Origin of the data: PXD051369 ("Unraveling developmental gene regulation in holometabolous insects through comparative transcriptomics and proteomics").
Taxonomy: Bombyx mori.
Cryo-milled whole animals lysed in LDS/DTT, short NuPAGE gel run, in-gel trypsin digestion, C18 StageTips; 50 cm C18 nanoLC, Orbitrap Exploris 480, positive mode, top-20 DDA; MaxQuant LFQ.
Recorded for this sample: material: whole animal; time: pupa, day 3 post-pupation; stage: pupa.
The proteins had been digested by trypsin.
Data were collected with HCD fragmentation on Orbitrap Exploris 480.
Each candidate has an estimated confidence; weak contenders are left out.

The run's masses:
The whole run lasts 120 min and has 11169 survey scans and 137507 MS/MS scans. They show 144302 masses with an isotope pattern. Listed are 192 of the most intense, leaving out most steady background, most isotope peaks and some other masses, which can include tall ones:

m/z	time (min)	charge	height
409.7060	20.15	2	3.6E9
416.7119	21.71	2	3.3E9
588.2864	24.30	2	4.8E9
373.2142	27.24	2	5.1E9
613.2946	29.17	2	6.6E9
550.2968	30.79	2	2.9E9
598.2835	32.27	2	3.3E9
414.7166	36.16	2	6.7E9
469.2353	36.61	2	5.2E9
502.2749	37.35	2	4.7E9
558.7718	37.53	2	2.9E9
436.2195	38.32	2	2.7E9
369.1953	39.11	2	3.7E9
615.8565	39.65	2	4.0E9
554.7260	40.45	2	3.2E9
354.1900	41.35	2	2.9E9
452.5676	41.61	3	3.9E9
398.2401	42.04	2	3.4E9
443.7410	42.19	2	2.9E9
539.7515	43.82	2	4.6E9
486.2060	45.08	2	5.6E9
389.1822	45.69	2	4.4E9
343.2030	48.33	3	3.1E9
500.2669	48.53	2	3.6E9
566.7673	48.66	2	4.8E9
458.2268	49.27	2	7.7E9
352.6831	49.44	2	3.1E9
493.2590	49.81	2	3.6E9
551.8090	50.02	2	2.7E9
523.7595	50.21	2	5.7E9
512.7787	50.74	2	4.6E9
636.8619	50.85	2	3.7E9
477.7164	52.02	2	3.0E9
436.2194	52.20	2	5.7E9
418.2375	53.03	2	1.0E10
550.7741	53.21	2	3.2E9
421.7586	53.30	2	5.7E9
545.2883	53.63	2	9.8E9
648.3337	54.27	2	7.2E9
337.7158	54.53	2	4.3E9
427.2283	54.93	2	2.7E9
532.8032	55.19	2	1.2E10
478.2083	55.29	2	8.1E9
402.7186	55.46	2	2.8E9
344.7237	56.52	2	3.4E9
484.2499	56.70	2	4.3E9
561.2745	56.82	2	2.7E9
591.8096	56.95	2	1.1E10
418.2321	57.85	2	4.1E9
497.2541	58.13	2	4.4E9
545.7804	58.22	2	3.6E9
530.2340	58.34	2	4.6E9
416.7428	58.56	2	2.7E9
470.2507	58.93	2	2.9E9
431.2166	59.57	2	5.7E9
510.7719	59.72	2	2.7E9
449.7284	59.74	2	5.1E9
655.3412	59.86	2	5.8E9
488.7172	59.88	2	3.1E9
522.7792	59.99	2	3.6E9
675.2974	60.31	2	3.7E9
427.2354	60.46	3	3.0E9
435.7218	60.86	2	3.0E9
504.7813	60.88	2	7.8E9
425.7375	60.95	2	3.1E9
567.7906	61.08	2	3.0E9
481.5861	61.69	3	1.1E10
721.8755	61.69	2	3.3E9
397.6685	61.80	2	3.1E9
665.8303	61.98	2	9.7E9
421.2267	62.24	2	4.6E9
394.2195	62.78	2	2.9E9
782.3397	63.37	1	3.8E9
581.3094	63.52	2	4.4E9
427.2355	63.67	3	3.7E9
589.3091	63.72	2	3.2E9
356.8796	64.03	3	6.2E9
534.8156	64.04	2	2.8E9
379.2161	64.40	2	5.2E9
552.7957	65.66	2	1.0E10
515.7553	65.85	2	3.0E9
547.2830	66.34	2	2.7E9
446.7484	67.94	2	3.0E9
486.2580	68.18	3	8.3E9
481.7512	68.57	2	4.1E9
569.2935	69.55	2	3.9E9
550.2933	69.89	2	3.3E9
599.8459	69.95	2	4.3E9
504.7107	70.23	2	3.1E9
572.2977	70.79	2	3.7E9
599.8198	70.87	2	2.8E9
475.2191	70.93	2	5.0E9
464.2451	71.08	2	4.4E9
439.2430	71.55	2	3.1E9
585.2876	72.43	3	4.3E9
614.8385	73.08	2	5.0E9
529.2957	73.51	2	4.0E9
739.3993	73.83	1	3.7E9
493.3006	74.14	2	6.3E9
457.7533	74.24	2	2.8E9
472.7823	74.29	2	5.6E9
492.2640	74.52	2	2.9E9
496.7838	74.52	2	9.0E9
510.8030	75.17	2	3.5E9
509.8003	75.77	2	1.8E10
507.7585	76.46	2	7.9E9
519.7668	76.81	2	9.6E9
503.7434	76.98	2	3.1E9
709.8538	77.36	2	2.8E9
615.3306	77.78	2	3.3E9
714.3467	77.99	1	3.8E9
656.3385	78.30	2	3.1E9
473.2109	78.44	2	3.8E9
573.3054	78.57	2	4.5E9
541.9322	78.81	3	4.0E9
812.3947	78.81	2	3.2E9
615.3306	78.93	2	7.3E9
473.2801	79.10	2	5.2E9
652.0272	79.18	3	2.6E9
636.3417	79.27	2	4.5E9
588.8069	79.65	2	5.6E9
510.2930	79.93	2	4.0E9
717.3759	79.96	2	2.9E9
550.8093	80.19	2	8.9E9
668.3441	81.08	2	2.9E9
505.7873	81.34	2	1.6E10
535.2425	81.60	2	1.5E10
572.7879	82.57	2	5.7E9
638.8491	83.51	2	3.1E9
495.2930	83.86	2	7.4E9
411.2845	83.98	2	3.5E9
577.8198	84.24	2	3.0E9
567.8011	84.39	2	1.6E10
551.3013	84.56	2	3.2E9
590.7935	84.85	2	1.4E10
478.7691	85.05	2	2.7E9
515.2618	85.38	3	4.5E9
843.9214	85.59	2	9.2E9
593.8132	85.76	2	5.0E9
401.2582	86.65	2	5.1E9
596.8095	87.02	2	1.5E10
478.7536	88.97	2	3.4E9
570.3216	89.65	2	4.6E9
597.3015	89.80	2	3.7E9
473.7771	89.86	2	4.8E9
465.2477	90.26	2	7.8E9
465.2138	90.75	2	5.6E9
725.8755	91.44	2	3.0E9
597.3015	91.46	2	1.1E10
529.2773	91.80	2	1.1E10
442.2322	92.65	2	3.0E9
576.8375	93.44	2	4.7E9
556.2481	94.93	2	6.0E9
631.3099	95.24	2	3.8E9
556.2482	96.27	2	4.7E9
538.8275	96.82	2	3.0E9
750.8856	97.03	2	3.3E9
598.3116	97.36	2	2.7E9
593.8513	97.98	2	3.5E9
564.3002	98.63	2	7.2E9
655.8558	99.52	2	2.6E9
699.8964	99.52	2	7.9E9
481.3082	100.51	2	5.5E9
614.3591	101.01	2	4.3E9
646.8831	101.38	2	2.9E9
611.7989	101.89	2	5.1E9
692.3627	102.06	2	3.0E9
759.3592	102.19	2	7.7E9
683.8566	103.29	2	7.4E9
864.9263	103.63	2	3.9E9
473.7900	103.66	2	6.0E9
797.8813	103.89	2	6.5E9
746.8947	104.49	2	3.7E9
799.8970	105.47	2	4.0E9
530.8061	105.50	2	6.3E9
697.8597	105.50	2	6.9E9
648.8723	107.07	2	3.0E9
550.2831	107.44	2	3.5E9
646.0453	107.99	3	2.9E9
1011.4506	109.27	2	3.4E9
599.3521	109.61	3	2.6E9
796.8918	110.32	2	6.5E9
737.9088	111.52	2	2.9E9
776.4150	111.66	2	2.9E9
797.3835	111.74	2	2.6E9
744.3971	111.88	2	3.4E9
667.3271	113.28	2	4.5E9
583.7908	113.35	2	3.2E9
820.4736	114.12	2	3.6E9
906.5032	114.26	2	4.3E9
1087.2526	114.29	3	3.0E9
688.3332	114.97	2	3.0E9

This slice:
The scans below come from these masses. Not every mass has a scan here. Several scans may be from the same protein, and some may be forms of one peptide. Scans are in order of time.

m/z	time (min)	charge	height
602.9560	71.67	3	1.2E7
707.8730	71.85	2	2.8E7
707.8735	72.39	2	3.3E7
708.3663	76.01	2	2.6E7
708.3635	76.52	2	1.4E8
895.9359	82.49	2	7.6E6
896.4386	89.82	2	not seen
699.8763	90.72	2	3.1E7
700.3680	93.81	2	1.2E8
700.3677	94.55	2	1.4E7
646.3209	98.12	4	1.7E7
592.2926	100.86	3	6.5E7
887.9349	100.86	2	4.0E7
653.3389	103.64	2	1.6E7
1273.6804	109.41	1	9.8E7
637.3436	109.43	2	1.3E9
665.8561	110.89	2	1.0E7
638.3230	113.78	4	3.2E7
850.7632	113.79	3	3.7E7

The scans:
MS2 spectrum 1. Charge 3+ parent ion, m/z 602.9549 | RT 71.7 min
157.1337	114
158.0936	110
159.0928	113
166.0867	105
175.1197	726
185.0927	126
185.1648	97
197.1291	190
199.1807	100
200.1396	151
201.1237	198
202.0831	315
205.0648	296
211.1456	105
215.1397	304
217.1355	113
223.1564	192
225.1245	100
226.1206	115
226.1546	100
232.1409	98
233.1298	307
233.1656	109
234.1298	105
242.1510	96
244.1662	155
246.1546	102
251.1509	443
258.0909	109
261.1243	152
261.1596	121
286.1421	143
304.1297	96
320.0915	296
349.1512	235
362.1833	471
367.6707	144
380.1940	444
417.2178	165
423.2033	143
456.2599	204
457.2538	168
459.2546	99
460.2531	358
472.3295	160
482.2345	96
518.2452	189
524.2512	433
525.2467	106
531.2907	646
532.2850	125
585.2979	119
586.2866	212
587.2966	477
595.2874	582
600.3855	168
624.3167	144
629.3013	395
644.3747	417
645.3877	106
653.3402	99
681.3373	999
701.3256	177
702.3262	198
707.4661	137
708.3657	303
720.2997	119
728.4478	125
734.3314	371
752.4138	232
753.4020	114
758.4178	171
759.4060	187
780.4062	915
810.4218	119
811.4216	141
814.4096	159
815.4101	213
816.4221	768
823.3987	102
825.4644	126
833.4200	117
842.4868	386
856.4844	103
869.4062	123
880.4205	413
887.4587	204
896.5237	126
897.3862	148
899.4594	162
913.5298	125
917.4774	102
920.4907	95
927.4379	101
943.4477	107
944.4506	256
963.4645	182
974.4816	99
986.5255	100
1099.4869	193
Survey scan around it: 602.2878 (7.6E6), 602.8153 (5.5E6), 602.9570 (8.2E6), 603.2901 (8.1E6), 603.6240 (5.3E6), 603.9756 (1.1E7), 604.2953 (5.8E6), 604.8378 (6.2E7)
Explained peaks:
- 158.0936: y1-NH3
- 175.1197: y1
- 223.1564: a2
- 251.1509: b2
- 286.1421: internal GDL
- 320.0915: internal M(+15.99)GD
- 362.1833: b3-H2O
- 380.1940: b3
- 423.2033: y3
- 460.2531: y4-CH4SO
- 524.2512: y4
- 531.2907: y5-CH4SO
- 595.2874: y5
- 624.3167: b5
- 644.3747: y6-CH4SO
- 653.3402: a6
- 681.3373: b6
- 708.3657: y6
- 752.4138: a7
- 759.4060: y7-CH4SO
- 780.4062: b7
- 816.4221: y8-CH4SO
- 823.3987: y7
- 880.4205: y8
- 927.4379: b8
- 963.4645: y9-CH4SO
- 1099.4869: b10
Putative IDs:
- HLEPFGVM(+15.99)GDLATTM(+15.99)R: 99%
Source protein: tyrosinase (A0A8R2R5Q3)

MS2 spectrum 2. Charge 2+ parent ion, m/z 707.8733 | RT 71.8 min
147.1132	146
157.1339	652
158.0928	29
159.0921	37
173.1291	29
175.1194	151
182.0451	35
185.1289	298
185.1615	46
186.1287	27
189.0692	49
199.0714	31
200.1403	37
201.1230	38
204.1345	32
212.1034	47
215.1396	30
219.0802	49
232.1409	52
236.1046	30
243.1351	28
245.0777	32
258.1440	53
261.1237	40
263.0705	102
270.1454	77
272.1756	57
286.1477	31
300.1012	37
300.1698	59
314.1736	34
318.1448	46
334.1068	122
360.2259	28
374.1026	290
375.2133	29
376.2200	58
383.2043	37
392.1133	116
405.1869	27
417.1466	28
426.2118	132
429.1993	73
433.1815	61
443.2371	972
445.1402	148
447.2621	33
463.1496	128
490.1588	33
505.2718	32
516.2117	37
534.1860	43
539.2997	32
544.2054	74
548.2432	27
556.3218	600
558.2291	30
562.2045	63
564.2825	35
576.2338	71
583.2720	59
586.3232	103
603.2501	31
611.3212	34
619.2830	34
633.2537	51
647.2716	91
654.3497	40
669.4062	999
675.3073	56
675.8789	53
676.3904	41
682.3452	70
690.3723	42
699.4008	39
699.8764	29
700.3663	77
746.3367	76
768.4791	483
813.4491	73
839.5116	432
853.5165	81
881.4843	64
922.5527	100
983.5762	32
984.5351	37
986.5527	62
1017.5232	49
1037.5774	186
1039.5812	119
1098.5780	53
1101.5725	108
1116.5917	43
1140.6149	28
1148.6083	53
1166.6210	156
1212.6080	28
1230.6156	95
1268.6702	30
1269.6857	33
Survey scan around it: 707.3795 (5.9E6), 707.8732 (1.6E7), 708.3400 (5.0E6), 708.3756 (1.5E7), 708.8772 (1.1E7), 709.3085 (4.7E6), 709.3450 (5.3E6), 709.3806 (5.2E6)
Explained peaks:
- 157.1339: a2
- 158.0928: y1-NH3
- 175.1194: y1
- 185.1289: b2
- 212.1034: internal PN
- 215.1396: internal IE-CO
- 219.0802: internal M(+15.99)A
- 232.1409: y2
- 243.1351: internal IE
- 245.0777: internal ED
- 263.0705: internal DM(+15.99)
- 314.1736: b3
- 334.1068: internal DM(+15.99)A
- 374.1026: internal EDM(+15.99)-H2O
- 392.1133: internal EDM(+15.99)
- 426.2118: y4-NH3
- 429.1993: b4
- 443.2371: y4
- 463.1496: internal EDM(+15.99)A
- 539.2997: y5-NH3
- 548.2432: a5
- 556.3218: y5
- 558.2291: b5-H2O
- 576.2338: b5
- 583.2720: b6-CH4SO
- 647.2716: b6
- 669.4062: y6
- 675.8789: precursor-CH4SO^2+
- 682.3452: b7-CH4SO
- 746.3367: b7
- 768.4791: y7
- 839.5116: y8
- 922.5527: y9-CH4SO
- 986.5527: y9
- 1037.5774: y10-CH4SO
- 1101.5725: y10
- 1166.6210: y11-CH4SO
- 1212.6080: y11-H2O
- 1230.6156: y11
Putative IDs:
- AIEDM(+15.99)AVILPNGR: 99%
Source protein: tyrosinase (A0A8R2R5Q3)

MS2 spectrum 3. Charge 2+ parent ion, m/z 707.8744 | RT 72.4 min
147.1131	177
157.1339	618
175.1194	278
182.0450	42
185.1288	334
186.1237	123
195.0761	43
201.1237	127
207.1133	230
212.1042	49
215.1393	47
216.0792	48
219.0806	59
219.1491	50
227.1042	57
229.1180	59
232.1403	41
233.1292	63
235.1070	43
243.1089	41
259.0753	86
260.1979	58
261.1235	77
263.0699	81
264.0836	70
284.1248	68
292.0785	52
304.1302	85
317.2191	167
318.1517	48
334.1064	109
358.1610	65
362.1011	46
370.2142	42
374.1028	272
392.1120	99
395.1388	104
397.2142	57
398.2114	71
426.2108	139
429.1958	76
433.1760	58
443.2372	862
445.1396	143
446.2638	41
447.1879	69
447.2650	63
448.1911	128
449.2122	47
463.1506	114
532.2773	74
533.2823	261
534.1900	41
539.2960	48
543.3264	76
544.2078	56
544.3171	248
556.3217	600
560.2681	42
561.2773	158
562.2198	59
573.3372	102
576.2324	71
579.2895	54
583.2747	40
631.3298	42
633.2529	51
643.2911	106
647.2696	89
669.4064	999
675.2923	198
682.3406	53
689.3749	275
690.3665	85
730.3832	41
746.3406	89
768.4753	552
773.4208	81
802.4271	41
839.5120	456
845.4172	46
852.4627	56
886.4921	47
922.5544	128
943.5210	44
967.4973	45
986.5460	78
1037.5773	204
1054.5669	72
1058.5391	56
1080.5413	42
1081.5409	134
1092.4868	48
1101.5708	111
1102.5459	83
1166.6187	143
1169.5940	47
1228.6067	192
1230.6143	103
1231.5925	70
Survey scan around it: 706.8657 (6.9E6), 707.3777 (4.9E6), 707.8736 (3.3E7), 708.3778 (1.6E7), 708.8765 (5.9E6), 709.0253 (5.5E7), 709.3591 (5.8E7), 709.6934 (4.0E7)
Same precursor as scan 2. The peaks in common include that scan's y4, y5, y6, y7, y8, y9, y10 and y11.
Explained peaks:
- 157.1339: a2
- 175.1194: y1
- 185.1288: b2
- 212.1042: internal PN
- 219.0806: internal M(+15.99)A
- 232.1403: y2
- 263.0699: internal DM(+15.99)
- 318.1517: internal M(+15.99)AV
- 334.1064: internal DM(+15.99)A
- 374.1028: internal EDM(+15.99)-H2O
- 392.1120: internal EDM(+15.99)
- 426.2108: y4-NH3
- 429.1958: b4
- 433.1760: internal DM(+15.99)AV
- 443.2372: y4
- 463.1506: internal EDM(+15.99)A
- 539.2960: y5-NH3
- 556.3217: y5
- 576.2324: b5
- 583.2747: b6-CH4SO
- 647.2696: b6
- 669.4064: y6
- 682.3406: b7-CH4SO
- 746.3406: b7
- 768.4753: y7
- 839.5120: y8
- 922.5544: y9-CH4SO
- 986.5460: y9
- 1037.5773: y10-CH4SO
- 1101.5708: y10
- 1166.6187: y11-CH4SO
- 1230.6143: y11
Putative IDs:
- AIEDM(+15.99)AVILPNGR: 99%
Source protein: tyrosinase (A0A8R2R5Q3)
Likely co-fragmented peptide: DLENGLAEPSITR/2 at m/z 707.86, with b2 229.1180, b3 358.1610, y5 573.3372, y7 773.4208, y9 943.5210

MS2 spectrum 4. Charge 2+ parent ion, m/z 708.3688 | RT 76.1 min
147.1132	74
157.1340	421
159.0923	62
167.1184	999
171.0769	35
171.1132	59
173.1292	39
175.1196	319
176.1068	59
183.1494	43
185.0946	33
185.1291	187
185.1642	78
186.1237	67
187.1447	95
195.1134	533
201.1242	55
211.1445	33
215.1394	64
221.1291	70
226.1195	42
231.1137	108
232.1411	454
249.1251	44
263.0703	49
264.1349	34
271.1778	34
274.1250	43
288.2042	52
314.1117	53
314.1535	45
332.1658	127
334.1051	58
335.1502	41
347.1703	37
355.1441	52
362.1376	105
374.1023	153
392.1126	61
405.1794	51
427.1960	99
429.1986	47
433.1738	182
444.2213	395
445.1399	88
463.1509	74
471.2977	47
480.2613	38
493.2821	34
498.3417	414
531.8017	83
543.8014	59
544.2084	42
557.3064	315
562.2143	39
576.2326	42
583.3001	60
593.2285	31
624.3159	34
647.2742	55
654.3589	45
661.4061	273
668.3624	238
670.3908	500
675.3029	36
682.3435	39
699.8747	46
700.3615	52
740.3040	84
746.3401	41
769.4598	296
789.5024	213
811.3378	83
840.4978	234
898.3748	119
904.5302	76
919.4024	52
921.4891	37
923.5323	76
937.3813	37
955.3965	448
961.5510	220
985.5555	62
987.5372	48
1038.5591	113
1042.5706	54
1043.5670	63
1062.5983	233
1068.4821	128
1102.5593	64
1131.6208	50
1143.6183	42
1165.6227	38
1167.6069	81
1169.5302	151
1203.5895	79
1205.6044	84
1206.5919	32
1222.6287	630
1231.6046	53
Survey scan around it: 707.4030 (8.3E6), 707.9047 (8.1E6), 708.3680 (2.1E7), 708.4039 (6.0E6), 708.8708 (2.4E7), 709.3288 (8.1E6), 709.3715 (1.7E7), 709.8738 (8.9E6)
Relative to scan 3, this peptide measures about 0.99 Da heavier. Shared peaks include that scan's b2, b4, b5, b6, b7, y1 and y2. Moved by the same mass: scan 3's y4 to 444.2213, y5 to 557.3064, y6 to 670.3908, y7 to 769.4598, y8 to 840.4978.
Explained peaks:
- 157.1340: a2
- 167.1184: b2-H2O
- 175.1196: y1
- 185.1291: b2
- 232.1411: y2
- 334.1051: internal DM(+15.99)A
- 347.1703: y3
- 374.1023: internal EDM(+15.99)-H2O
- 392.1126: internal EDM(+15.99)
- 427.1960: y4-NH3
- 429.1986: b4
- 433.1738: internal DM(+15.99)AV
- 444.2213: y4
- 463.1509: internal EDM(+15.99)A
- 557.3064: y5
- 576.2326: b5
- 647.2742: b6
- 670.3908: y6
- 682.3435: b7-CH4SO
- 746.3401: b7
- 769.4598: y7
- 840.4978: y8
- 923.5323: y9-CH4SO
- 987.5372: y9
- 1038.5591: y10-CH4SO
- 1102.5593: y10
- 1167.6069: y11-CH4SO
- 1231.6046: y11
Putative IDs:
- AIEDM(+15.99)AVILPN(+0.98)GR: 90%
Source protein: tyrosinase (A0A8R2R5Q3)

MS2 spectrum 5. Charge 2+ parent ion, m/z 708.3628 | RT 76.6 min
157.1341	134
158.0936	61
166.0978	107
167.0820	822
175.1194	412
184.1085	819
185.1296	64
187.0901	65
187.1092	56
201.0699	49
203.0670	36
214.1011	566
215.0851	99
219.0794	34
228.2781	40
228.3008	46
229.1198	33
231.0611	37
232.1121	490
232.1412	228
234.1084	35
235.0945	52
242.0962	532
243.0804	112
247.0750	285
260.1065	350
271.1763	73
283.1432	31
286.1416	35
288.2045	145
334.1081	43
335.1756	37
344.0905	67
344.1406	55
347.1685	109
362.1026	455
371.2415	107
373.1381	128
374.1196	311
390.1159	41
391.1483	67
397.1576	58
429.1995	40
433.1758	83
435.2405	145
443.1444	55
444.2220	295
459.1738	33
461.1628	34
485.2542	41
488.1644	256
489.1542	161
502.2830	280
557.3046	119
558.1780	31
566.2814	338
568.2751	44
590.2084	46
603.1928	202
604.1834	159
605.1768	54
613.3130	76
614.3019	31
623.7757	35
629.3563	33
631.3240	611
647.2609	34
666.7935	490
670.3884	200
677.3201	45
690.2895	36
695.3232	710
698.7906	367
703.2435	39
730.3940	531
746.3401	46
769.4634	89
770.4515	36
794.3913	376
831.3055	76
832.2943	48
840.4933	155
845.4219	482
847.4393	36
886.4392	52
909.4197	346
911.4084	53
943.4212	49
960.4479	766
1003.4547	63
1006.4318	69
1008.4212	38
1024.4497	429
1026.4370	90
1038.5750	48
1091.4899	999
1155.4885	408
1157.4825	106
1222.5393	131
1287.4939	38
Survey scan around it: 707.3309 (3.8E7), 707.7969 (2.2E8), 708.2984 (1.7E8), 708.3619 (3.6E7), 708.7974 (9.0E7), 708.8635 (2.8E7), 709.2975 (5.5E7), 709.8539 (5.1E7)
Same precursor as scan 4. The peaks in common include scan 4's y1, y2, y3, y4, y5, y6, y7 and y8.
Explained peaks:
- 157.1341: a2
- 158.0936: y1-NH3
- 175.1194: y1
- 185.1296: b2
- 232.1412: y2
- 347.1685: y3
- 429.1995: b4
- 444.2220: y4
- 557.3046: y5
- 670.3884: y6
- 746.3401: b7
- 769.4634: y7
- 840.4933: y8
Putative IDs:
- AIEDM(+15.99)AVILPN(+0.98)GR: 90%
Source protein: tyrosinase (A0A8R2R5Q3)

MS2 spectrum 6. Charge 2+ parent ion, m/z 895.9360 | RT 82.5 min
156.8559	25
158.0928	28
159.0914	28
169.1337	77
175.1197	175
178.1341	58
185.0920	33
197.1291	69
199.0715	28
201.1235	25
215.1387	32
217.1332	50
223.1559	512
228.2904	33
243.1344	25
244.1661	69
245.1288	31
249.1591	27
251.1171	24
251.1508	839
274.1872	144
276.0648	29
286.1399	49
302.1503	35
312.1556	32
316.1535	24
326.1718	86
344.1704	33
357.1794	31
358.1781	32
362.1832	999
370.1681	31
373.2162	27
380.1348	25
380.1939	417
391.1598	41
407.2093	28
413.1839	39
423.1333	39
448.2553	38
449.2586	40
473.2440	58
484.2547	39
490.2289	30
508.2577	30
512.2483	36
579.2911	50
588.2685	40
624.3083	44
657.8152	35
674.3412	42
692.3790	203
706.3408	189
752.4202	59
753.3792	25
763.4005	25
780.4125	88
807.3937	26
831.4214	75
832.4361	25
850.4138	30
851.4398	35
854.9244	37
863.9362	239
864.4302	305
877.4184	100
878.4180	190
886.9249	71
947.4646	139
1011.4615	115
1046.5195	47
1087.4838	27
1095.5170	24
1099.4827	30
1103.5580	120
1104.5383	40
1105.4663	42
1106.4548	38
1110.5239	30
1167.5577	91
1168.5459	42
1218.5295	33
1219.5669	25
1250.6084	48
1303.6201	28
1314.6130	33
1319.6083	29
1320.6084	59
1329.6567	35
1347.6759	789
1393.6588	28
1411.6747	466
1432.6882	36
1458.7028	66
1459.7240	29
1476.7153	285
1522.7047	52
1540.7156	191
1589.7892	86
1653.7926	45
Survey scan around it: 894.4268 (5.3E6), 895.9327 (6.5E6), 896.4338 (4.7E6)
Against scan 1, the neutral mass is about 15.99 Da lighter. The peaks in common include that scan's b2, b3, b5, b7, b10 and y1. Moved by the same mass: scan 1's y3 to 407.2093, y4 to 508.2577, y5 to 579.2911, y6 to 692.3790, y8 to 864.4302.
Explained peaks:
- 158.0928: y1-NH3
- 175.1197: y1
- 215.1387: internal LE-CO
- 217.1332: internal PF-CO
- 223.1559: a2
- 243.1344: internal LE
- 245.1288: internal PF
- 251.1508: b2
- 286.1399: internal GDL
- 302.1503: internal PFG
- 357.1794: internal GDLA
- 362.1832: b3-H2O
- 380.1939: b3
- 407.2093: y3
- 508.2577: y4
- 579.2911: y5
- 624.3083: b5
- 657.8152: y12^2+
- 674.3412: y13-CH4SO^2+
- 692.3790: y6
- 706.3408: y13^2+
- 780.4125: b7
- 807.3937: y7
- 863.9362: precursor-CH4SO^2+
- 864.4302: y8
- 886.9249: precursor-H2O^2+
- 947.4646: y9-CH4SO
- 1011.4615: y9
- 1099.4827: b10
- 1103.5580: y11-CH4SO
- 1110.5239: y10
- 1167.5577: y11
- 1314.6130: y12
- 1347.6759: y13-CH4SO
- 1393.6588: y13-H2O
- 1411.6747: y13
- 1476.7153: y14-CH4SO
- 1522.7047: y14-H2O
- 1540.7156: y14
- 1653.7926: y15
Putative IDs:
- HLEPFGVM(+15.99)GDLATTMR: 99%
Source protein: tyrosinase (A0A8R2R5Q3)

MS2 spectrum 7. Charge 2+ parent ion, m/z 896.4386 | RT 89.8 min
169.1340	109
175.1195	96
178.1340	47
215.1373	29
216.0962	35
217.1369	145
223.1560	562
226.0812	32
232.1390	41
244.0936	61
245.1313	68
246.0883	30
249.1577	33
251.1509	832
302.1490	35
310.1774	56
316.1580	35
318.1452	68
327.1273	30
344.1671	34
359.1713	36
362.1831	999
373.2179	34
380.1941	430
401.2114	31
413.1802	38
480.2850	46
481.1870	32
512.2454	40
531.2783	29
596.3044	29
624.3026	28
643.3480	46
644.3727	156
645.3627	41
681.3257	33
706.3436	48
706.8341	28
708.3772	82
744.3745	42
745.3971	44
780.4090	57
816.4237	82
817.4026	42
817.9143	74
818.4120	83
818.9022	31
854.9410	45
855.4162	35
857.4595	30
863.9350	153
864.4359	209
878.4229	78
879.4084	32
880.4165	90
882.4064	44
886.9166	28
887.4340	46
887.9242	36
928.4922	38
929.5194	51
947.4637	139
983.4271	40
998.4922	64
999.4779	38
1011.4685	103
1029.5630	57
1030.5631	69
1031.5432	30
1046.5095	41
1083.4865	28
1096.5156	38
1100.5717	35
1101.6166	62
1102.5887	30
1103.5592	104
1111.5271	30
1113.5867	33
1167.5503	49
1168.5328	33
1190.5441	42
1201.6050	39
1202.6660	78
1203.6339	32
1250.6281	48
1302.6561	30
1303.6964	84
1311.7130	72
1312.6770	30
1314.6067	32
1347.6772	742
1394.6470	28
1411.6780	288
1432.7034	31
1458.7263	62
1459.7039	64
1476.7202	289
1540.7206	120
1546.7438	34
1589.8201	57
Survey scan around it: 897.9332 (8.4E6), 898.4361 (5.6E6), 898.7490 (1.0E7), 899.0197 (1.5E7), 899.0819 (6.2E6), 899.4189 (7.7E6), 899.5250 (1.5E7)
Explained peaks:
- 175.1195: y1
- 223.1560: a2
- 245.1313: internal PF
- 251.1509: b2
- 302.1490: internal PFG
- 362.1831: b3-H2O
- 380.1941: b3
- 624.3026: b5
- 644.3727: y6-CH4SO
- 681.3257: b6
- 706.3436: y13^2+
- 708.3772: y6
- 780.4090: b7
- 816.4237: y8-CH4SO
- 818.4120: y15-H2O^2+
- 818.9022: y15-NH3^2+
- 863.9350: precursor-CH4SO^2+
- 864.4359: precursor-CH4SO^2+ iso1
- 880.4165: y8
- 886.9166: precursor-H2O^2+
- 887.4340: precursor-NH3^2+
- 947.4637: y9-CH4SO
- 1011.4685: y9
- 1083.4865: b10
- 1103.5592: y11-CH4SO
- 1167.5503: y11
- 1250.6281: y12-CH4SO
- 1314.6067: y12
- 1347.6772: y13-CH4SO
- 1394.6470: y13-NH3
- 1411.6780: y13
- 1476.7202: y14-CH4SO
- 1540.7206: y14
Putative IDs:
- HLEPFGVMGDLATTM(+15.99)R with an M+1 precursor: 95%
Source protein: tyrosinase (A0A8R2R5Q3)

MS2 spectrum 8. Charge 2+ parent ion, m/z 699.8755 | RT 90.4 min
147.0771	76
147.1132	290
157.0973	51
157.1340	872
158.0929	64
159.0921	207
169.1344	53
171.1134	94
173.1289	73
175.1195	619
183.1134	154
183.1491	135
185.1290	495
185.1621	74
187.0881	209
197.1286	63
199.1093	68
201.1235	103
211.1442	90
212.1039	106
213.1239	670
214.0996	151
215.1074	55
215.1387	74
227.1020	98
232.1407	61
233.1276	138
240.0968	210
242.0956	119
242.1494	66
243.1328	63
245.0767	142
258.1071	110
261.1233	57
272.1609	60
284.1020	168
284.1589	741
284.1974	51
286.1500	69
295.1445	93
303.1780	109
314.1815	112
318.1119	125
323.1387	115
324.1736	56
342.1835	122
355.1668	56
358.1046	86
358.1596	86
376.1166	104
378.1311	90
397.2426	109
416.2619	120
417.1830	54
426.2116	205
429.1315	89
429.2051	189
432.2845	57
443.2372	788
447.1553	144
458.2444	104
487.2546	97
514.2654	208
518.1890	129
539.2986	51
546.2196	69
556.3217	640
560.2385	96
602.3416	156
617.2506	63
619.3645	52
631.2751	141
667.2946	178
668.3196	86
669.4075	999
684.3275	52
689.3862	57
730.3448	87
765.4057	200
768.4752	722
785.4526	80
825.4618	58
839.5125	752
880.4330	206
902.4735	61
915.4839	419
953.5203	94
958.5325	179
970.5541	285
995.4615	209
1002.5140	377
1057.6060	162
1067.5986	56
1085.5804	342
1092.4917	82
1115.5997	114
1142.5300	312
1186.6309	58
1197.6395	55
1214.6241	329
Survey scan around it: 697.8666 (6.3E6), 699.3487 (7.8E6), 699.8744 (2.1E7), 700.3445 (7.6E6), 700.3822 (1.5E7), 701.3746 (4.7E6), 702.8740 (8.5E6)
Against scan 2, this peptide measures about 16.00 Da lighter. Shared peaks include that scan's b2, y1, y2, y4, y5, y6, y7 and y8. Shifted by that mass: that scan's b5 to 560.2385, b6 to 631.2751, b7 to 730.3448, y9 to 970.5541, y10 to 1085.5804.
Explained peaks:
- 157.1340: a2
- 158.0929: y1-NH3
- 171.1134: internal AV
- 175.1195: y1
- 183.1491: internal LP-CO
- 185.1290: b2
- 211.1442: internal LP
- 212.1039: internal PN
- 215.1387: internal IE-CO
- 232.1407: y2
- 243.1328: internal IE
- 245.0767: internal ED
- 284.1974: internal AVI
- 318.1119: internal DMA
- 358.1596: internal IED
- 376.1166: internal EDM
- 417.1830: internal DMAV
- 426.2116: y4-NH3
- 443.2372: y4
- 447.1553: internal EDMA
- 539.2986: y5-NH3
- 556.3217: y5
- 560.2385: b5
- 631.2751: b6
- 669.4075: y6
- 730.3448: b7
- 768.4752: y7
- 839.5125: y8
- 953.5203: y9-NH3
- 970.5541: y9
- 1085.5804: y10
- 1214.6241: y11
Putative IDs:
- AIEDMAVILPNGR: 99%
Source protein: tyrosinase (A0A8R2R5Q3)

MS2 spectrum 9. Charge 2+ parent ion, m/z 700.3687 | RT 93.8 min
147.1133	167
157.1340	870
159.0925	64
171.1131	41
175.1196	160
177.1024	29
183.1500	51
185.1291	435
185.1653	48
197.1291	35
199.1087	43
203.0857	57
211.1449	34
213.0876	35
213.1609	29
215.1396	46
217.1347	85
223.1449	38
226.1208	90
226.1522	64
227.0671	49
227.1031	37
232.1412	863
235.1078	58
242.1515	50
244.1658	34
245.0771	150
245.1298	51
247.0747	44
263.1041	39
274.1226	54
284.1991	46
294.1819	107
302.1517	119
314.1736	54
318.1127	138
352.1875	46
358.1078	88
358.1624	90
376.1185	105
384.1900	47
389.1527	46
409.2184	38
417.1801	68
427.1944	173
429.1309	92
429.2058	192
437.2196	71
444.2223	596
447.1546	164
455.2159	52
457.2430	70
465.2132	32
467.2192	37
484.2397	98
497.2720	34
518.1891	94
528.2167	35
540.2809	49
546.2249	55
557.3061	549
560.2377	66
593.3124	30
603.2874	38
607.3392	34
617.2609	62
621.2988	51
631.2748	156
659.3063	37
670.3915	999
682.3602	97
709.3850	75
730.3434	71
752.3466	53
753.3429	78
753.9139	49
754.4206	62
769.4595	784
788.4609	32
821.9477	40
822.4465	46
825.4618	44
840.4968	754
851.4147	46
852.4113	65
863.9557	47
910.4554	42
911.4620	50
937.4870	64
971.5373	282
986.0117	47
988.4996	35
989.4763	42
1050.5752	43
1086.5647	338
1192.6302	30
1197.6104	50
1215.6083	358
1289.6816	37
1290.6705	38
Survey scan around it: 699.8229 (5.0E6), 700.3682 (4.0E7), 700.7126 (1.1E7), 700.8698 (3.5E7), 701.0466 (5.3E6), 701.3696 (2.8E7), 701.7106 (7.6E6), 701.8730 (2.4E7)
Relative to scan 8, this peptide measures about 0.99 Da heavier. The peaks in common include scan 8's b2, b5, b6, b7, y1 and y2. Shifted by that mass: that scan's y4 to 444.2223, y5 to 557.3061, y6 to 670.3915, y7 to 769.4595, y8 to 840.4968.
Explained peaks:
- 157.1340: a2
- 171.1131: internal AV
- 175.1196: y1
- 183.1500: internal LP-CO
- 185.1291: b2
- 185.1653: internal VI-CO
- 203.0857: internal MA
- 211.1449: internal LP
- 213.0876: internal PN(+0.98)
- 213.1609: internal VI
- 227.0671: internal ED-H2O
- 232.1412: y2
- 245.0771: internal ED
- 247.0747: internal DM
- 284.1991: internal AVI
- 302.1517: internal MAV
- 314.1736: b3
- 318.1127: internal DMA
- 358.1078: internal EDM-H2O
- 358.1624: internal IED
- 376.1185: internal EDM
- 417.1801: internal DMAV
- 427.1944: y4-NH3
- 444.2223: y4
- 447.1546: internal EDMA
- 540.2809: y5-NH3
- 557.3061: y5
- 560.2377: b5
- 631.2748: b6
- 670.3915: y6
- 730.3434: b7
- 769.4595: y7
- 840.4968: y8
- 971.5373: y9
- 1086.5647: y10
- 1215.6083: y11
Putative IDs:
- AIEDMAVILPN(+0.98)GR: 98%
Source protein: tyrosinase (A0A8R2R5Q3)

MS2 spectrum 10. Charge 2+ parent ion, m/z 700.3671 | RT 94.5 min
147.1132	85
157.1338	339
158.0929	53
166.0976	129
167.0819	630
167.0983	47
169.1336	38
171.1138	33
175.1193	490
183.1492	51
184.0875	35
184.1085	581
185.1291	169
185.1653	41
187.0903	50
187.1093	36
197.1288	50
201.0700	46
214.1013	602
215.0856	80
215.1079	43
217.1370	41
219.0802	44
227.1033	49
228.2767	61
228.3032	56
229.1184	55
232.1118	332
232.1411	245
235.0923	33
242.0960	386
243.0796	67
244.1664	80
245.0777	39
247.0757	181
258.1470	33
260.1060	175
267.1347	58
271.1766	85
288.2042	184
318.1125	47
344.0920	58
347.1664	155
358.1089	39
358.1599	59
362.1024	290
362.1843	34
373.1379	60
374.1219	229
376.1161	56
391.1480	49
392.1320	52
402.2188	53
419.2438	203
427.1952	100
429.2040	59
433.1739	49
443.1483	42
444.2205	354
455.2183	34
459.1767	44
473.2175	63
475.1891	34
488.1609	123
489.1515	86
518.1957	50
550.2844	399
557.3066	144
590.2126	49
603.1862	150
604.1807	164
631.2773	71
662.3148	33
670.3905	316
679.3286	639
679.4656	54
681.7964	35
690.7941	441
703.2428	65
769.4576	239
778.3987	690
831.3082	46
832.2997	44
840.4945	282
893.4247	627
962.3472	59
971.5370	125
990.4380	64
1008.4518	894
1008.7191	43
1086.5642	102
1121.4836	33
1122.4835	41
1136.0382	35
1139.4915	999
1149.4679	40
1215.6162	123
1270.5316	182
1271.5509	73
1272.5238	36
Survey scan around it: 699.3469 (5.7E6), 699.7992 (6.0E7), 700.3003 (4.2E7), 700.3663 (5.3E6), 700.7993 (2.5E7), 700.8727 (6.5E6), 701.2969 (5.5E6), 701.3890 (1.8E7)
Same precursor as scan 9. Shared peaks include scan 9's y4, y5, y6, y7, y8, y9, y10 and y11.
Explained peaks:
- 157.1338: a2
- 158.0929: y1-NH3
- 175.1193: y1
- 185.1291: b2
- 232.1411: y2
- 318.1125: internal DMA
- 347.1664: y3
- 358.1089: internal EDM-H2O
- 358.1599: internal IED
- 376.1161: internal EDM
- 427.1952: y4-NH3
- 429.2040: b4
- 444.2205: y4
- 557.3066: y5
- 631.2773: b6
- 670.3905: y6
- 769.4576: y7
- 840.4945: y8
- 971.5370: y9
- 1086.5642: y10
- 1215.6162: y11
Putative IDs:
- AIEDMAVILPN(+0.98)GR: 98%
Source protein: tyrosinase (A0A8R2R5Q3)

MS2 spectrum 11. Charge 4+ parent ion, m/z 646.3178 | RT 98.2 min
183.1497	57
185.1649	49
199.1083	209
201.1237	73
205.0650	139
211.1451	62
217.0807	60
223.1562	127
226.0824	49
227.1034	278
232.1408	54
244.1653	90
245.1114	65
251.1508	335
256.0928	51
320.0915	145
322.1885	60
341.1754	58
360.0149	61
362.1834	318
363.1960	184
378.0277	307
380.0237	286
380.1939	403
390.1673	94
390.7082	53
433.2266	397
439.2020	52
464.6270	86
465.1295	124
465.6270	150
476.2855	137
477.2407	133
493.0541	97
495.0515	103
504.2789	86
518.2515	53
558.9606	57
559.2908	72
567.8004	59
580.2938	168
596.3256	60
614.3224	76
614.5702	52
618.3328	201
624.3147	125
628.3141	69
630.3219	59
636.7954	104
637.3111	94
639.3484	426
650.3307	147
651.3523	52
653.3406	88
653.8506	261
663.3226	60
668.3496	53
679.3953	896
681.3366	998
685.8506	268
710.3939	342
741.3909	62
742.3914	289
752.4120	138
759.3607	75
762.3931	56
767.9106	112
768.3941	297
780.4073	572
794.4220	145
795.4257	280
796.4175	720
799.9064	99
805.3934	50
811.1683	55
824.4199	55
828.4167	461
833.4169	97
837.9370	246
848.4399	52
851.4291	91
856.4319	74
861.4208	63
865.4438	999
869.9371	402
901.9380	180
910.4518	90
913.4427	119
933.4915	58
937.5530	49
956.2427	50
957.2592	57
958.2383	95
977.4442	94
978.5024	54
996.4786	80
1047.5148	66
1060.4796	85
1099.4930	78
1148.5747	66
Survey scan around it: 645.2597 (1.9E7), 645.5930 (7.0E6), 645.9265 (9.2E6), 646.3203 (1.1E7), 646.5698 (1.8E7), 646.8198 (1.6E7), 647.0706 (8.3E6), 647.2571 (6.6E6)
Relative to scan 1, the neutral mass is about 775.40 Da heavier. The peaks in common include scan 1's b2, b3, b5, b6, b7 and b10.
Explained peaks:
- 223.1562: a2
- 251.1508: b2
- 320.0915: internal M(+15.99)GD
- 322.1885: y2
- 341.1754: b6^2+
- 362.1834: b3-H2O
- 380.1939: b3
- 390.7082: b7^2+
- 596.3256: a5
- 618.3328: y10-CH4SO^2+
- 624.3147: b5
- 630.3219: precursor-CH4SO^4+
- 650.3307: y10^2+
- 653.3406: a6
- 653.8506: y11-CH4SO^2+
- 663.3226: b6-H2O
- 679.3953: y5
- 681.3366: b6
- 685.8506: y11^2+
- 710.3939: y12-CH4SO^2+
- 742.3914: y12^2+
- 752.4120: a7
- 762.3931: b7-H2O
- 767.9106: y13-CH4SO^2+
- 780.4073: b7
- 794.4220: y6
- 796.4175: y14-CH4SO^2+
- 799.9064: y13^2+
- 828.4167: y14^2+
- 861.4208: precursor^3+
- 869.9371: y15-CH4SO^2+
- 901.9380: y15^2+
- 933.4915: y7-NH3
- 1099.4930: b10
- 1148.5747: b11-CH4SO
Putative IDs:
- HLEPFGVM(+15.99)GDLATTM(+15.99)RDPLFFR: 99%
Source protein: tyrosinase (A0A8R2R5Q3)

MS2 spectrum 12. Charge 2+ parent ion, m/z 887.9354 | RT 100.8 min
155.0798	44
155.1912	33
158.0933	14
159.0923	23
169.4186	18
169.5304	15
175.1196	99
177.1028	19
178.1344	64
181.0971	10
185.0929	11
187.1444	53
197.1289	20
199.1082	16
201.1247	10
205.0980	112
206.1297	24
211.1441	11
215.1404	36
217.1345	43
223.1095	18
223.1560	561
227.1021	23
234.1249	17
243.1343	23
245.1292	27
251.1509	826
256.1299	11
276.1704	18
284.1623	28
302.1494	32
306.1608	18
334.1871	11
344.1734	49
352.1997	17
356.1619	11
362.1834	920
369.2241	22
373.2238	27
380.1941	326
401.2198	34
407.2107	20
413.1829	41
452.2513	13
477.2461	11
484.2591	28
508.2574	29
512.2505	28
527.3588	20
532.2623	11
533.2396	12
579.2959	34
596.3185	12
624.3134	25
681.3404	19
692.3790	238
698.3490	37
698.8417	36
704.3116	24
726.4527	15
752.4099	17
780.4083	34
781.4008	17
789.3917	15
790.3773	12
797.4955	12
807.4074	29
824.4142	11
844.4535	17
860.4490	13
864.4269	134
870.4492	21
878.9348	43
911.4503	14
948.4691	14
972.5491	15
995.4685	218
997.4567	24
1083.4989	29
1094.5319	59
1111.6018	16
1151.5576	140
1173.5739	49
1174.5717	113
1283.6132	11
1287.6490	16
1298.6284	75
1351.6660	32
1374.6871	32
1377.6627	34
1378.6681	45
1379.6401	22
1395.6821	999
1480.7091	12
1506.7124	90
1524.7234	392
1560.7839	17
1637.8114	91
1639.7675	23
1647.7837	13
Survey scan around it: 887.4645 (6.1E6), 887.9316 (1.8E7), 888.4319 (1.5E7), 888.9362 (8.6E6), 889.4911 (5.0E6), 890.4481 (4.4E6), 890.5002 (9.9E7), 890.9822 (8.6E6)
Compared with scan 6, the neutral mass is about 16.00 Da lighter. The peaks in common include that scan's b7, y1, y3, y4, y5, y6, y7 and y8. Shifted by that mass: that scan's b10 to 1083.4989, y9 to 995.4685, y10 to 1094.5319, y11 to 1151.5576, y12 to 1298.6284.
Explained peaks:
- 158.0933: y1-NH3
- 175.1196: y1
- 177.1028: internal FG-CO
- 199.1082: internal EP-CO
- 205.0980: internal FG
- 215.1404: internal LE-CO
- 217.1345: internal PF-CO
- 223.1560: a2
- 227.1021: internal EP
- 243.1343: internal LE
- 245.1292: internal PF
- 251.1509: b2
- 302.1494: internal PFG
- 306.1608: y2
- 352.1997: a3
- 362.1834: b3-H2O
- 380.1941: b3
- 401.2198: internal PFGV
- 407.2107: y3
- 477.2461: b4
- 508.2574: y4
- 532.2623: internal PFGVM
- 579.2959: y5
- 596.3185: a5
- 624.3134: b5
- 681.3404: b6
- 692.3790: y6
- 698.3490: y13^2+
- 752.4099: a7
- 780.4083: b7
- 789.3917: y7-H2O
- 790.3773: y7-NH3
- 807.4074: y7
- 864.4269: y8
- 878.9348: precursor-H2O^2+
- 911.4503: b8
- 995.4685: y9
- 1083.4989: b10
- 1094.5319: y10
- 1151.5576: y11
- 1298.6284: y12
- 1377.6627: y13-H2O
- 1378.6681: y13-H2O iso1
- 1395.6821: y13
- 1506.7124: y14-H2O
- 1524.7234: y14
- 1637.8114: y15
Putative IDs:
- HLEPFGVMGDLATTMR: 99%
Source protein: tyrosinase (A0A8R2R5Q3)

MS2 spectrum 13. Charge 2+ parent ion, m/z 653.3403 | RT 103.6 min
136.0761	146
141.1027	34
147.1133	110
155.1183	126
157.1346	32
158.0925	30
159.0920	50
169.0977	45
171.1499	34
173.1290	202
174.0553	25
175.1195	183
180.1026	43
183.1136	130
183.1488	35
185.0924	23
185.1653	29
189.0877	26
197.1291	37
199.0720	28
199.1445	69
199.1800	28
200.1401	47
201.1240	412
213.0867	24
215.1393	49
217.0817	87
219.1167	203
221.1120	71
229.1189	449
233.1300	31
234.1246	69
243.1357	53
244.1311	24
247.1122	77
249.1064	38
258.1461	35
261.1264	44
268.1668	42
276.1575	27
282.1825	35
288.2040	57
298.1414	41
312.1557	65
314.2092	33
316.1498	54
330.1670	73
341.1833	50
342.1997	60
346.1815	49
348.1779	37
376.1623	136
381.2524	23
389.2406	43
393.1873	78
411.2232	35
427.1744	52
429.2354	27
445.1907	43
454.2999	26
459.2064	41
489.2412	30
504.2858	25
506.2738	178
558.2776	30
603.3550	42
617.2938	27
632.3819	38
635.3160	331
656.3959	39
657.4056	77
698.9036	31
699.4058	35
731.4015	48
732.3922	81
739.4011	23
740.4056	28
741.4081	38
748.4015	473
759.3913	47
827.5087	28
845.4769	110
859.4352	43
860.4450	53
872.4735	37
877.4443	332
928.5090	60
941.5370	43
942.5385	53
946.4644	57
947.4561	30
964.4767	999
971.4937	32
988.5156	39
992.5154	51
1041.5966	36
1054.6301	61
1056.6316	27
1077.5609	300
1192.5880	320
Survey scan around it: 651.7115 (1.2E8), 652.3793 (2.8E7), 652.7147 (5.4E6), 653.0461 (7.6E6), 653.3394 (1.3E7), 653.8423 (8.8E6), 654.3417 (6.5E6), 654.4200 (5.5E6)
Explained peaks:
- 158.0925: y1-NH3
- 159.0920: W immonium
- 175.1195: y1
- 189.0877: internal SE-CO
- 199.0720: internal SE-H2O
- 201.1240: a2
- 215.1393: internal EL-CO
- 217.0817: internal SE
- 229.1189: b2
- 243.1357: internal EL
- 298.1414: internal DIS-H2O
- 312.1557: internal ISE-H2O
- 314.2092: a3
- 316.1498: internal DIS
- 330.1670: internal ISE
- 342.1997: b3
- 376.1623: y2-NH3
- 393.1873: y2
- 411.2232: b4-H2O
- 429.2354: b4
- 445.1907: internal DISE
- 459.2064: internal SELE
- 506.2738: y3
- 558.2776: b5
- 635.3160: y4
- 748.4015: y5
- 859.4352: y6-H2O
- 877.4443: y6
- 946.4644: y7-H2O
- 947.4561: y7-NH3
- 964.4767: y7
- 1077.5609: y8
- 1192.5880: y9
Putative IDs:
- IDISELEIW(+31.99)R: 90%
Source protein: tyrosinase (A0A8R2R5Q3)

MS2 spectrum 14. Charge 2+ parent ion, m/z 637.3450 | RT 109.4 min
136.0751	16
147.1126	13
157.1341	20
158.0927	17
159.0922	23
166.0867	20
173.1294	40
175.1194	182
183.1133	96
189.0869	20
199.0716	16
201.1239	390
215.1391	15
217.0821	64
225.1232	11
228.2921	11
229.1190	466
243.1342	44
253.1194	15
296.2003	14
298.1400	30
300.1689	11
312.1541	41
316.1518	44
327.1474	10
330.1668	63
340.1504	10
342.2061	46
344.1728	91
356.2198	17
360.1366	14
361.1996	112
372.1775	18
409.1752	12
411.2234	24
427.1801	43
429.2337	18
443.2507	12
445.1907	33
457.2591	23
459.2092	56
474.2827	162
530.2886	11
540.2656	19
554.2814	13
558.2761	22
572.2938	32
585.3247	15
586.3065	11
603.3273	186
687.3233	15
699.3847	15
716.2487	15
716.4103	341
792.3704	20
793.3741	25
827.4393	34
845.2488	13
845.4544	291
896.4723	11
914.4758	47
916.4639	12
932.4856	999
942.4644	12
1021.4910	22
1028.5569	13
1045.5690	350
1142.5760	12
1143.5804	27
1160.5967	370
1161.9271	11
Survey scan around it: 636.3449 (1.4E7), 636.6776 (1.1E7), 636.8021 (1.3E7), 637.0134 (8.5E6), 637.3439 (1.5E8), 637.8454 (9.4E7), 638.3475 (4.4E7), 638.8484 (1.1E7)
Against scan 13, the neutral mass is about 31.99 Da lighter. Shared peaks include that scan's b2, b3, b4, b5 and y1. Shifted by that mass: that scan's y2 to 361.1996, y3 to 474.2827, y4 to 603.3273, y5 to 716.4103, y6 to 845.4544.
Explained peaks:
- 158.0927: y1-NH3
- 159.0922: W immonium
- 175.1194: y1
- 189.0869: internal SE-CO
- 199.0716: internal SE-H2O
- 201.1239: a2
- 215.1391: internal EL-CO
- 217.0821: internal SE
- 225.1232: internal EL-H2O
- 229.1190: b2
- 243.1342: internal EL
- 298.1400: internal DIS-H2O
- 300.1689: internal IW
- 312.1541: internal ISE-H2O
- 316.1518: internal DIS
- 330.1668: internal ISE
- 342.2061: b3
- 344.1728: y2-NH3
- 356.2198: internal LEI
- 361.1996: y2
- 372.1775: internal ELE
- 411.2234: b4-H2O
- 429.2337: b4
- 443.2507: internal ISEL
- 445.1907: internal DISE
- 457.2591: y3-NH3
- 459.2092: internal SELE
- 474.2827: y3
- 540.2656: b5-H2O
- 558.2761: b5
- 572.2938: y9-NH3^2+
- 603.3273: y4
- 699.3847: y5-NH3
- 716.4103: y5
- 827.4393: y6-H2O
- 845.4544: y6
- 914.4758: y7-H2O
- 932.4856: y7
- 1045.5690: y8
- 1142.5760: y9-H2O
- 1143.5804: y9-NH3
- 1160.5967: y9
Putative IDs:
- IDISELEIWR: 99%
Source protein: tyrosinase (A0A8R2R5Q3)

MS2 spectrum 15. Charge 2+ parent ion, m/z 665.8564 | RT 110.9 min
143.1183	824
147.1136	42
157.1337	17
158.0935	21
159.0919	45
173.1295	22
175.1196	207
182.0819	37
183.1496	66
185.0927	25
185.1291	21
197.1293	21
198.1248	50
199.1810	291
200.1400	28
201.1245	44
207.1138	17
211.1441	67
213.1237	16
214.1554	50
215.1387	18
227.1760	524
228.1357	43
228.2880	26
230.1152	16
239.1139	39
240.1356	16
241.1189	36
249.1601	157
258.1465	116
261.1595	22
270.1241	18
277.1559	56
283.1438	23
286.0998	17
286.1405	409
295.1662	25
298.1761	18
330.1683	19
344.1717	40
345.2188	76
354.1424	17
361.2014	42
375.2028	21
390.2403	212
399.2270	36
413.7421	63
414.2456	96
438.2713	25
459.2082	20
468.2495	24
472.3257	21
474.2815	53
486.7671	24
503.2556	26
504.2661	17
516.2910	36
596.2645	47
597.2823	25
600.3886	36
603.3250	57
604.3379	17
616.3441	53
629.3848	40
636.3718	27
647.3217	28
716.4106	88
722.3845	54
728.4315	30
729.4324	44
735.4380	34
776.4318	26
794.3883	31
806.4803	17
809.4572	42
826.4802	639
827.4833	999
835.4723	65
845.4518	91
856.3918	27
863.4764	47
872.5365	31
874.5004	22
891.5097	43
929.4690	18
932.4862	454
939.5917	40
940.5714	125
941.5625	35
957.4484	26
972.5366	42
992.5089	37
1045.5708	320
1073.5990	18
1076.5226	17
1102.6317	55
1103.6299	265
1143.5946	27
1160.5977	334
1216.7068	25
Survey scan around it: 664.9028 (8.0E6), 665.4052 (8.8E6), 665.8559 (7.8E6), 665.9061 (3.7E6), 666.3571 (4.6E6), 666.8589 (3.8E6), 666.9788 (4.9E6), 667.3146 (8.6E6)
Against scan 14, the neutral mass is about 57.02 Da heavier. Shared peaks include that scan's y2, y3, y4, y5, y6, y7, y8 and y9. Shifted by that mass: that scan's b2 to 286.1405, b3 to 399.2270.
Explained peaks:
- 143.1183: a1
- 158.0935: y1-NH3
- 159.0919: W immonium
- 175.1196: y1
- 258.1465: a2
- 286.1405: b2
- 330.1683: internal ISE
- 344.1717: y2-NH3
- 361.2014: y2
- 399.2270: b3
- 459.2082: internal SELE
- 468.2495: b4-H2O
- 474.2815: y3
- 603.3250: y4
- 716.4106: y5
- 845.4518: y6
- 932.4862: y7
- 1045.5708: y8
- 1160.5977: y9
Putative IDs:
- (+57.02)-IDISELEIWR: 85%
Source protein: tyrosinase (A0A8R2R5Q3)

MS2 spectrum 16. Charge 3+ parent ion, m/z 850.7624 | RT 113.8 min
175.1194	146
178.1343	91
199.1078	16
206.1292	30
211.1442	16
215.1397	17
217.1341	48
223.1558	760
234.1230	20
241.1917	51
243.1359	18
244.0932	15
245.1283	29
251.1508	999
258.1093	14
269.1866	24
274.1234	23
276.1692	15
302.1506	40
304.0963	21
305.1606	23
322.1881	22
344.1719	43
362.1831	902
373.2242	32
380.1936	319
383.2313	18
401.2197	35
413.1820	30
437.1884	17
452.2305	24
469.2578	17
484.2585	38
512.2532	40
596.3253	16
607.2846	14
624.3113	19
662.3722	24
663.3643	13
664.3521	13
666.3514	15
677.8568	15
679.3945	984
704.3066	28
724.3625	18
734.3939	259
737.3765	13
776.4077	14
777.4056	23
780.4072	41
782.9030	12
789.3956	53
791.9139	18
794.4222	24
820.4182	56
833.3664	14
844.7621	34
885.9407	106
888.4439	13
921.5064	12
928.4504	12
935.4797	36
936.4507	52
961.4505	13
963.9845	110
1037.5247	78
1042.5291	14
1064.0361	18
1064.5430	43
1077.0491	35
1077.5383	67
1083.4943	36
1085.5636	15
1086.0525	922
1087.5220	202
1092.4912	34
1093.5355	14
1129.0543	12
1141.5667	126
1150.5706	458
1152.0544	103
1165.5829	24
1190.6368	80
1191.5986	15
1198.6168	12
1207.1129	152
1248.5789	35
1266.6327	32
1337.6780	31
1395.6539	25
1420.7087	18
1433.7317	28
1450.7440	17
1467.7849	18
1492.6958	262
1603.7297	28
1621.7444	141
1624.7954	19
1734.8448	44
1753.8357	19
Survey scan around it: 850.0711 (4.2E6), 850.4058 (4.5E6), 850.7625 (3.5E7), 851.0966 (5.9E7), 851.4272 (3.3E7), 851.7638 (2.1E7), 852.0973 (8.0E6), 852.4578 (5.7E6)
Compared with scan 11, this peptide measures about 31.98 Da lighter. Recurring here: scan 11's b2, b3, b5, b7, y2, y5 and y6. Moved by the same mass, divided by the ion's charge: that scan's y15^2+ to 885.9407.
Explained peaks:
- 175.1194: y1
- 211.1442: internal PL
- 215.1397: internal LE-CO
- 217.1341: internal PF-CO
- 223.1558: a2
- 243.1359: internal LE
- 245.1283: internal PF
- 251.1508: b2
- 302.1506: internal PFG
- 304.0963: internal MGD
- 305.1606: y2-NH3
- 322.1881: y2
- 362.1831: b3-H2O
- 380.1936: b3
- 401.2197: internal PFGV
- 452.2305: y3-NH3
- 469.2578: y3
- 596.3253: a5
- 624.3113: b5
- 662.3722: y5-NH3
- 677.8568: y11^2+
- 679.3945: y5
- 724.3625: y19^3+
- 734.3939: y12^2+
- 776.4077: y6-H2O
- 777.4056: y6-NH3
- 780.4072: b7
- 782.9030: y13-H2O^2+
- 791.9139: y13^2+
- 794.4222: y6
- 820.4182: y14^2+
- 844.7621: precursor-H2O^3+
- 885.9407: y15^2+
- 935.4797: y16^2+
- 936.4507: b17^2+
- 963.9845: y17^2+
- 1037.5247: y18^2+
- 1064.5430: y8-NH3
- 1077.0491: y19-H2O^2+
- 1077.5383: y19-NH3^2+
- 1083.4943: b10
- 1086.0525: y19^2+
- 1141.5667: y20-H2O^2+
- 1150.5706: y20^2+
- 1165.5829: y9-NH3
- 1207.1129: y21^2+
- 1266.6327: y10-NH3
- 1337.6780: y11-NH3
- 1450.7440: y12-NH3
- 1467.7849: y12
- 1753.8357: y15-NH3
Putative IDs:
- HLEPFGVMGDLATTMRDPLFFR: 99%
Source protein: tyrosinase (A0A8R2R5Q3)

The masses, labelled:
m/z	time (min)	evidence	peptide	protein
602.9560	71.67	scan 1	HLEPFGVM(+15.99)GDLATTM(+15.99)R	tyrosinase (A0A8R2R5Q3)
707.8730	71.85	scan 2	AIEDM(+15.99)AVILPNGR	tyrosinase (A0A8R2R5Q3)
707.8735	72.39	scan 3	AIEDM(+15.99)AVILPNGR	tyrosinase (A0A8R2R5Q3)
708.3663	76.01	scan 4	AIEDM(+15.99)AVILPN(+0.98)GR	tyrosinase (A0A8R2R5Q3)
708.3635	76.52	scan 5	AIEDM(+15.99)AVILPN(+0.98)GR	tyrosinase (A0A8R2R5Q3)
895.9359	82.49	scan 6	HLEPFGVM(+15.99)GDLATTMR	tyrosinase (A0A8R2R5Q3)
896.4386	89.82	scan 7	HLEPFGVMGDLATTM(+15.99)R with an M+1 precursor	tyrosinase (A0A8R2R5Q3)
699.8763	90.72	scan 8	AIEDMAVILPNGR	tyrosinase (A0A8R2R5Q3)
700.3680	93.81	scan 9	AIEDMAVILPN(+0.98)GR	tyrosinase (A0A8R2R5Q3)
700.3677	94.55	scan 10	AIEDMAVILPN(+0.98)GR	tyrosinase (A0A8R2R5Q3)
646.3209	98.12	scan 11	HLEPFGVM(+15.99)GDLATTM(+15.99)RDPLFFR	tyrosinase (A0A8R2R5Q3)
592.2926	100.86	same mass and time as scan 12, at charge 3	HLEPFGVMGDLATTMR	tyrosinase (A0A8R2R5Q3)
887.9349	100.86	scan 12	HLEPFGVMGDLATTMR	tyrosinase (A0A8R2R5Q3)
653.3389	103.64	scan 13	IDISELEIW(+31.99)R	tyrosinase (A0A8R2R5Q3)
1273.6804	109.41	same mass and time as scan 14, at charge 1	IDISELEIWR	tyrosinase (A0A8R2R5Q3)
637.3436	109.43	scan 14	IDISELEIWR	tyrosinase (A0A8R2R5Q3)
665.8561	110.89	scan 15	(+57.02)-IDISELEIWR	tyrosinase (A0A8R2R5Q3)
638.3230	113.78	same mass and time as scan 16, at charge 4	HLEPFGVMGDLATTMRDPLFFR	tyrosinase (A0A8R2R5Q3)
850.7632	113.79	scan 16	HLEPFGVMGDLATTMRDPLFFR	tyrosinase (A0A8R2R5Q3)

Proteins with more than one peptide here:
- Scans 1, 2, 3, 4, 5, 6, 7, 8, 9, 10, 11, 12, 13, 14, 15 and 16: 4 peptides of tyrosinase (A0A8R2R5Q3). These scans cover residues 306-315, 321-333 and 383-404 of its 685 residues.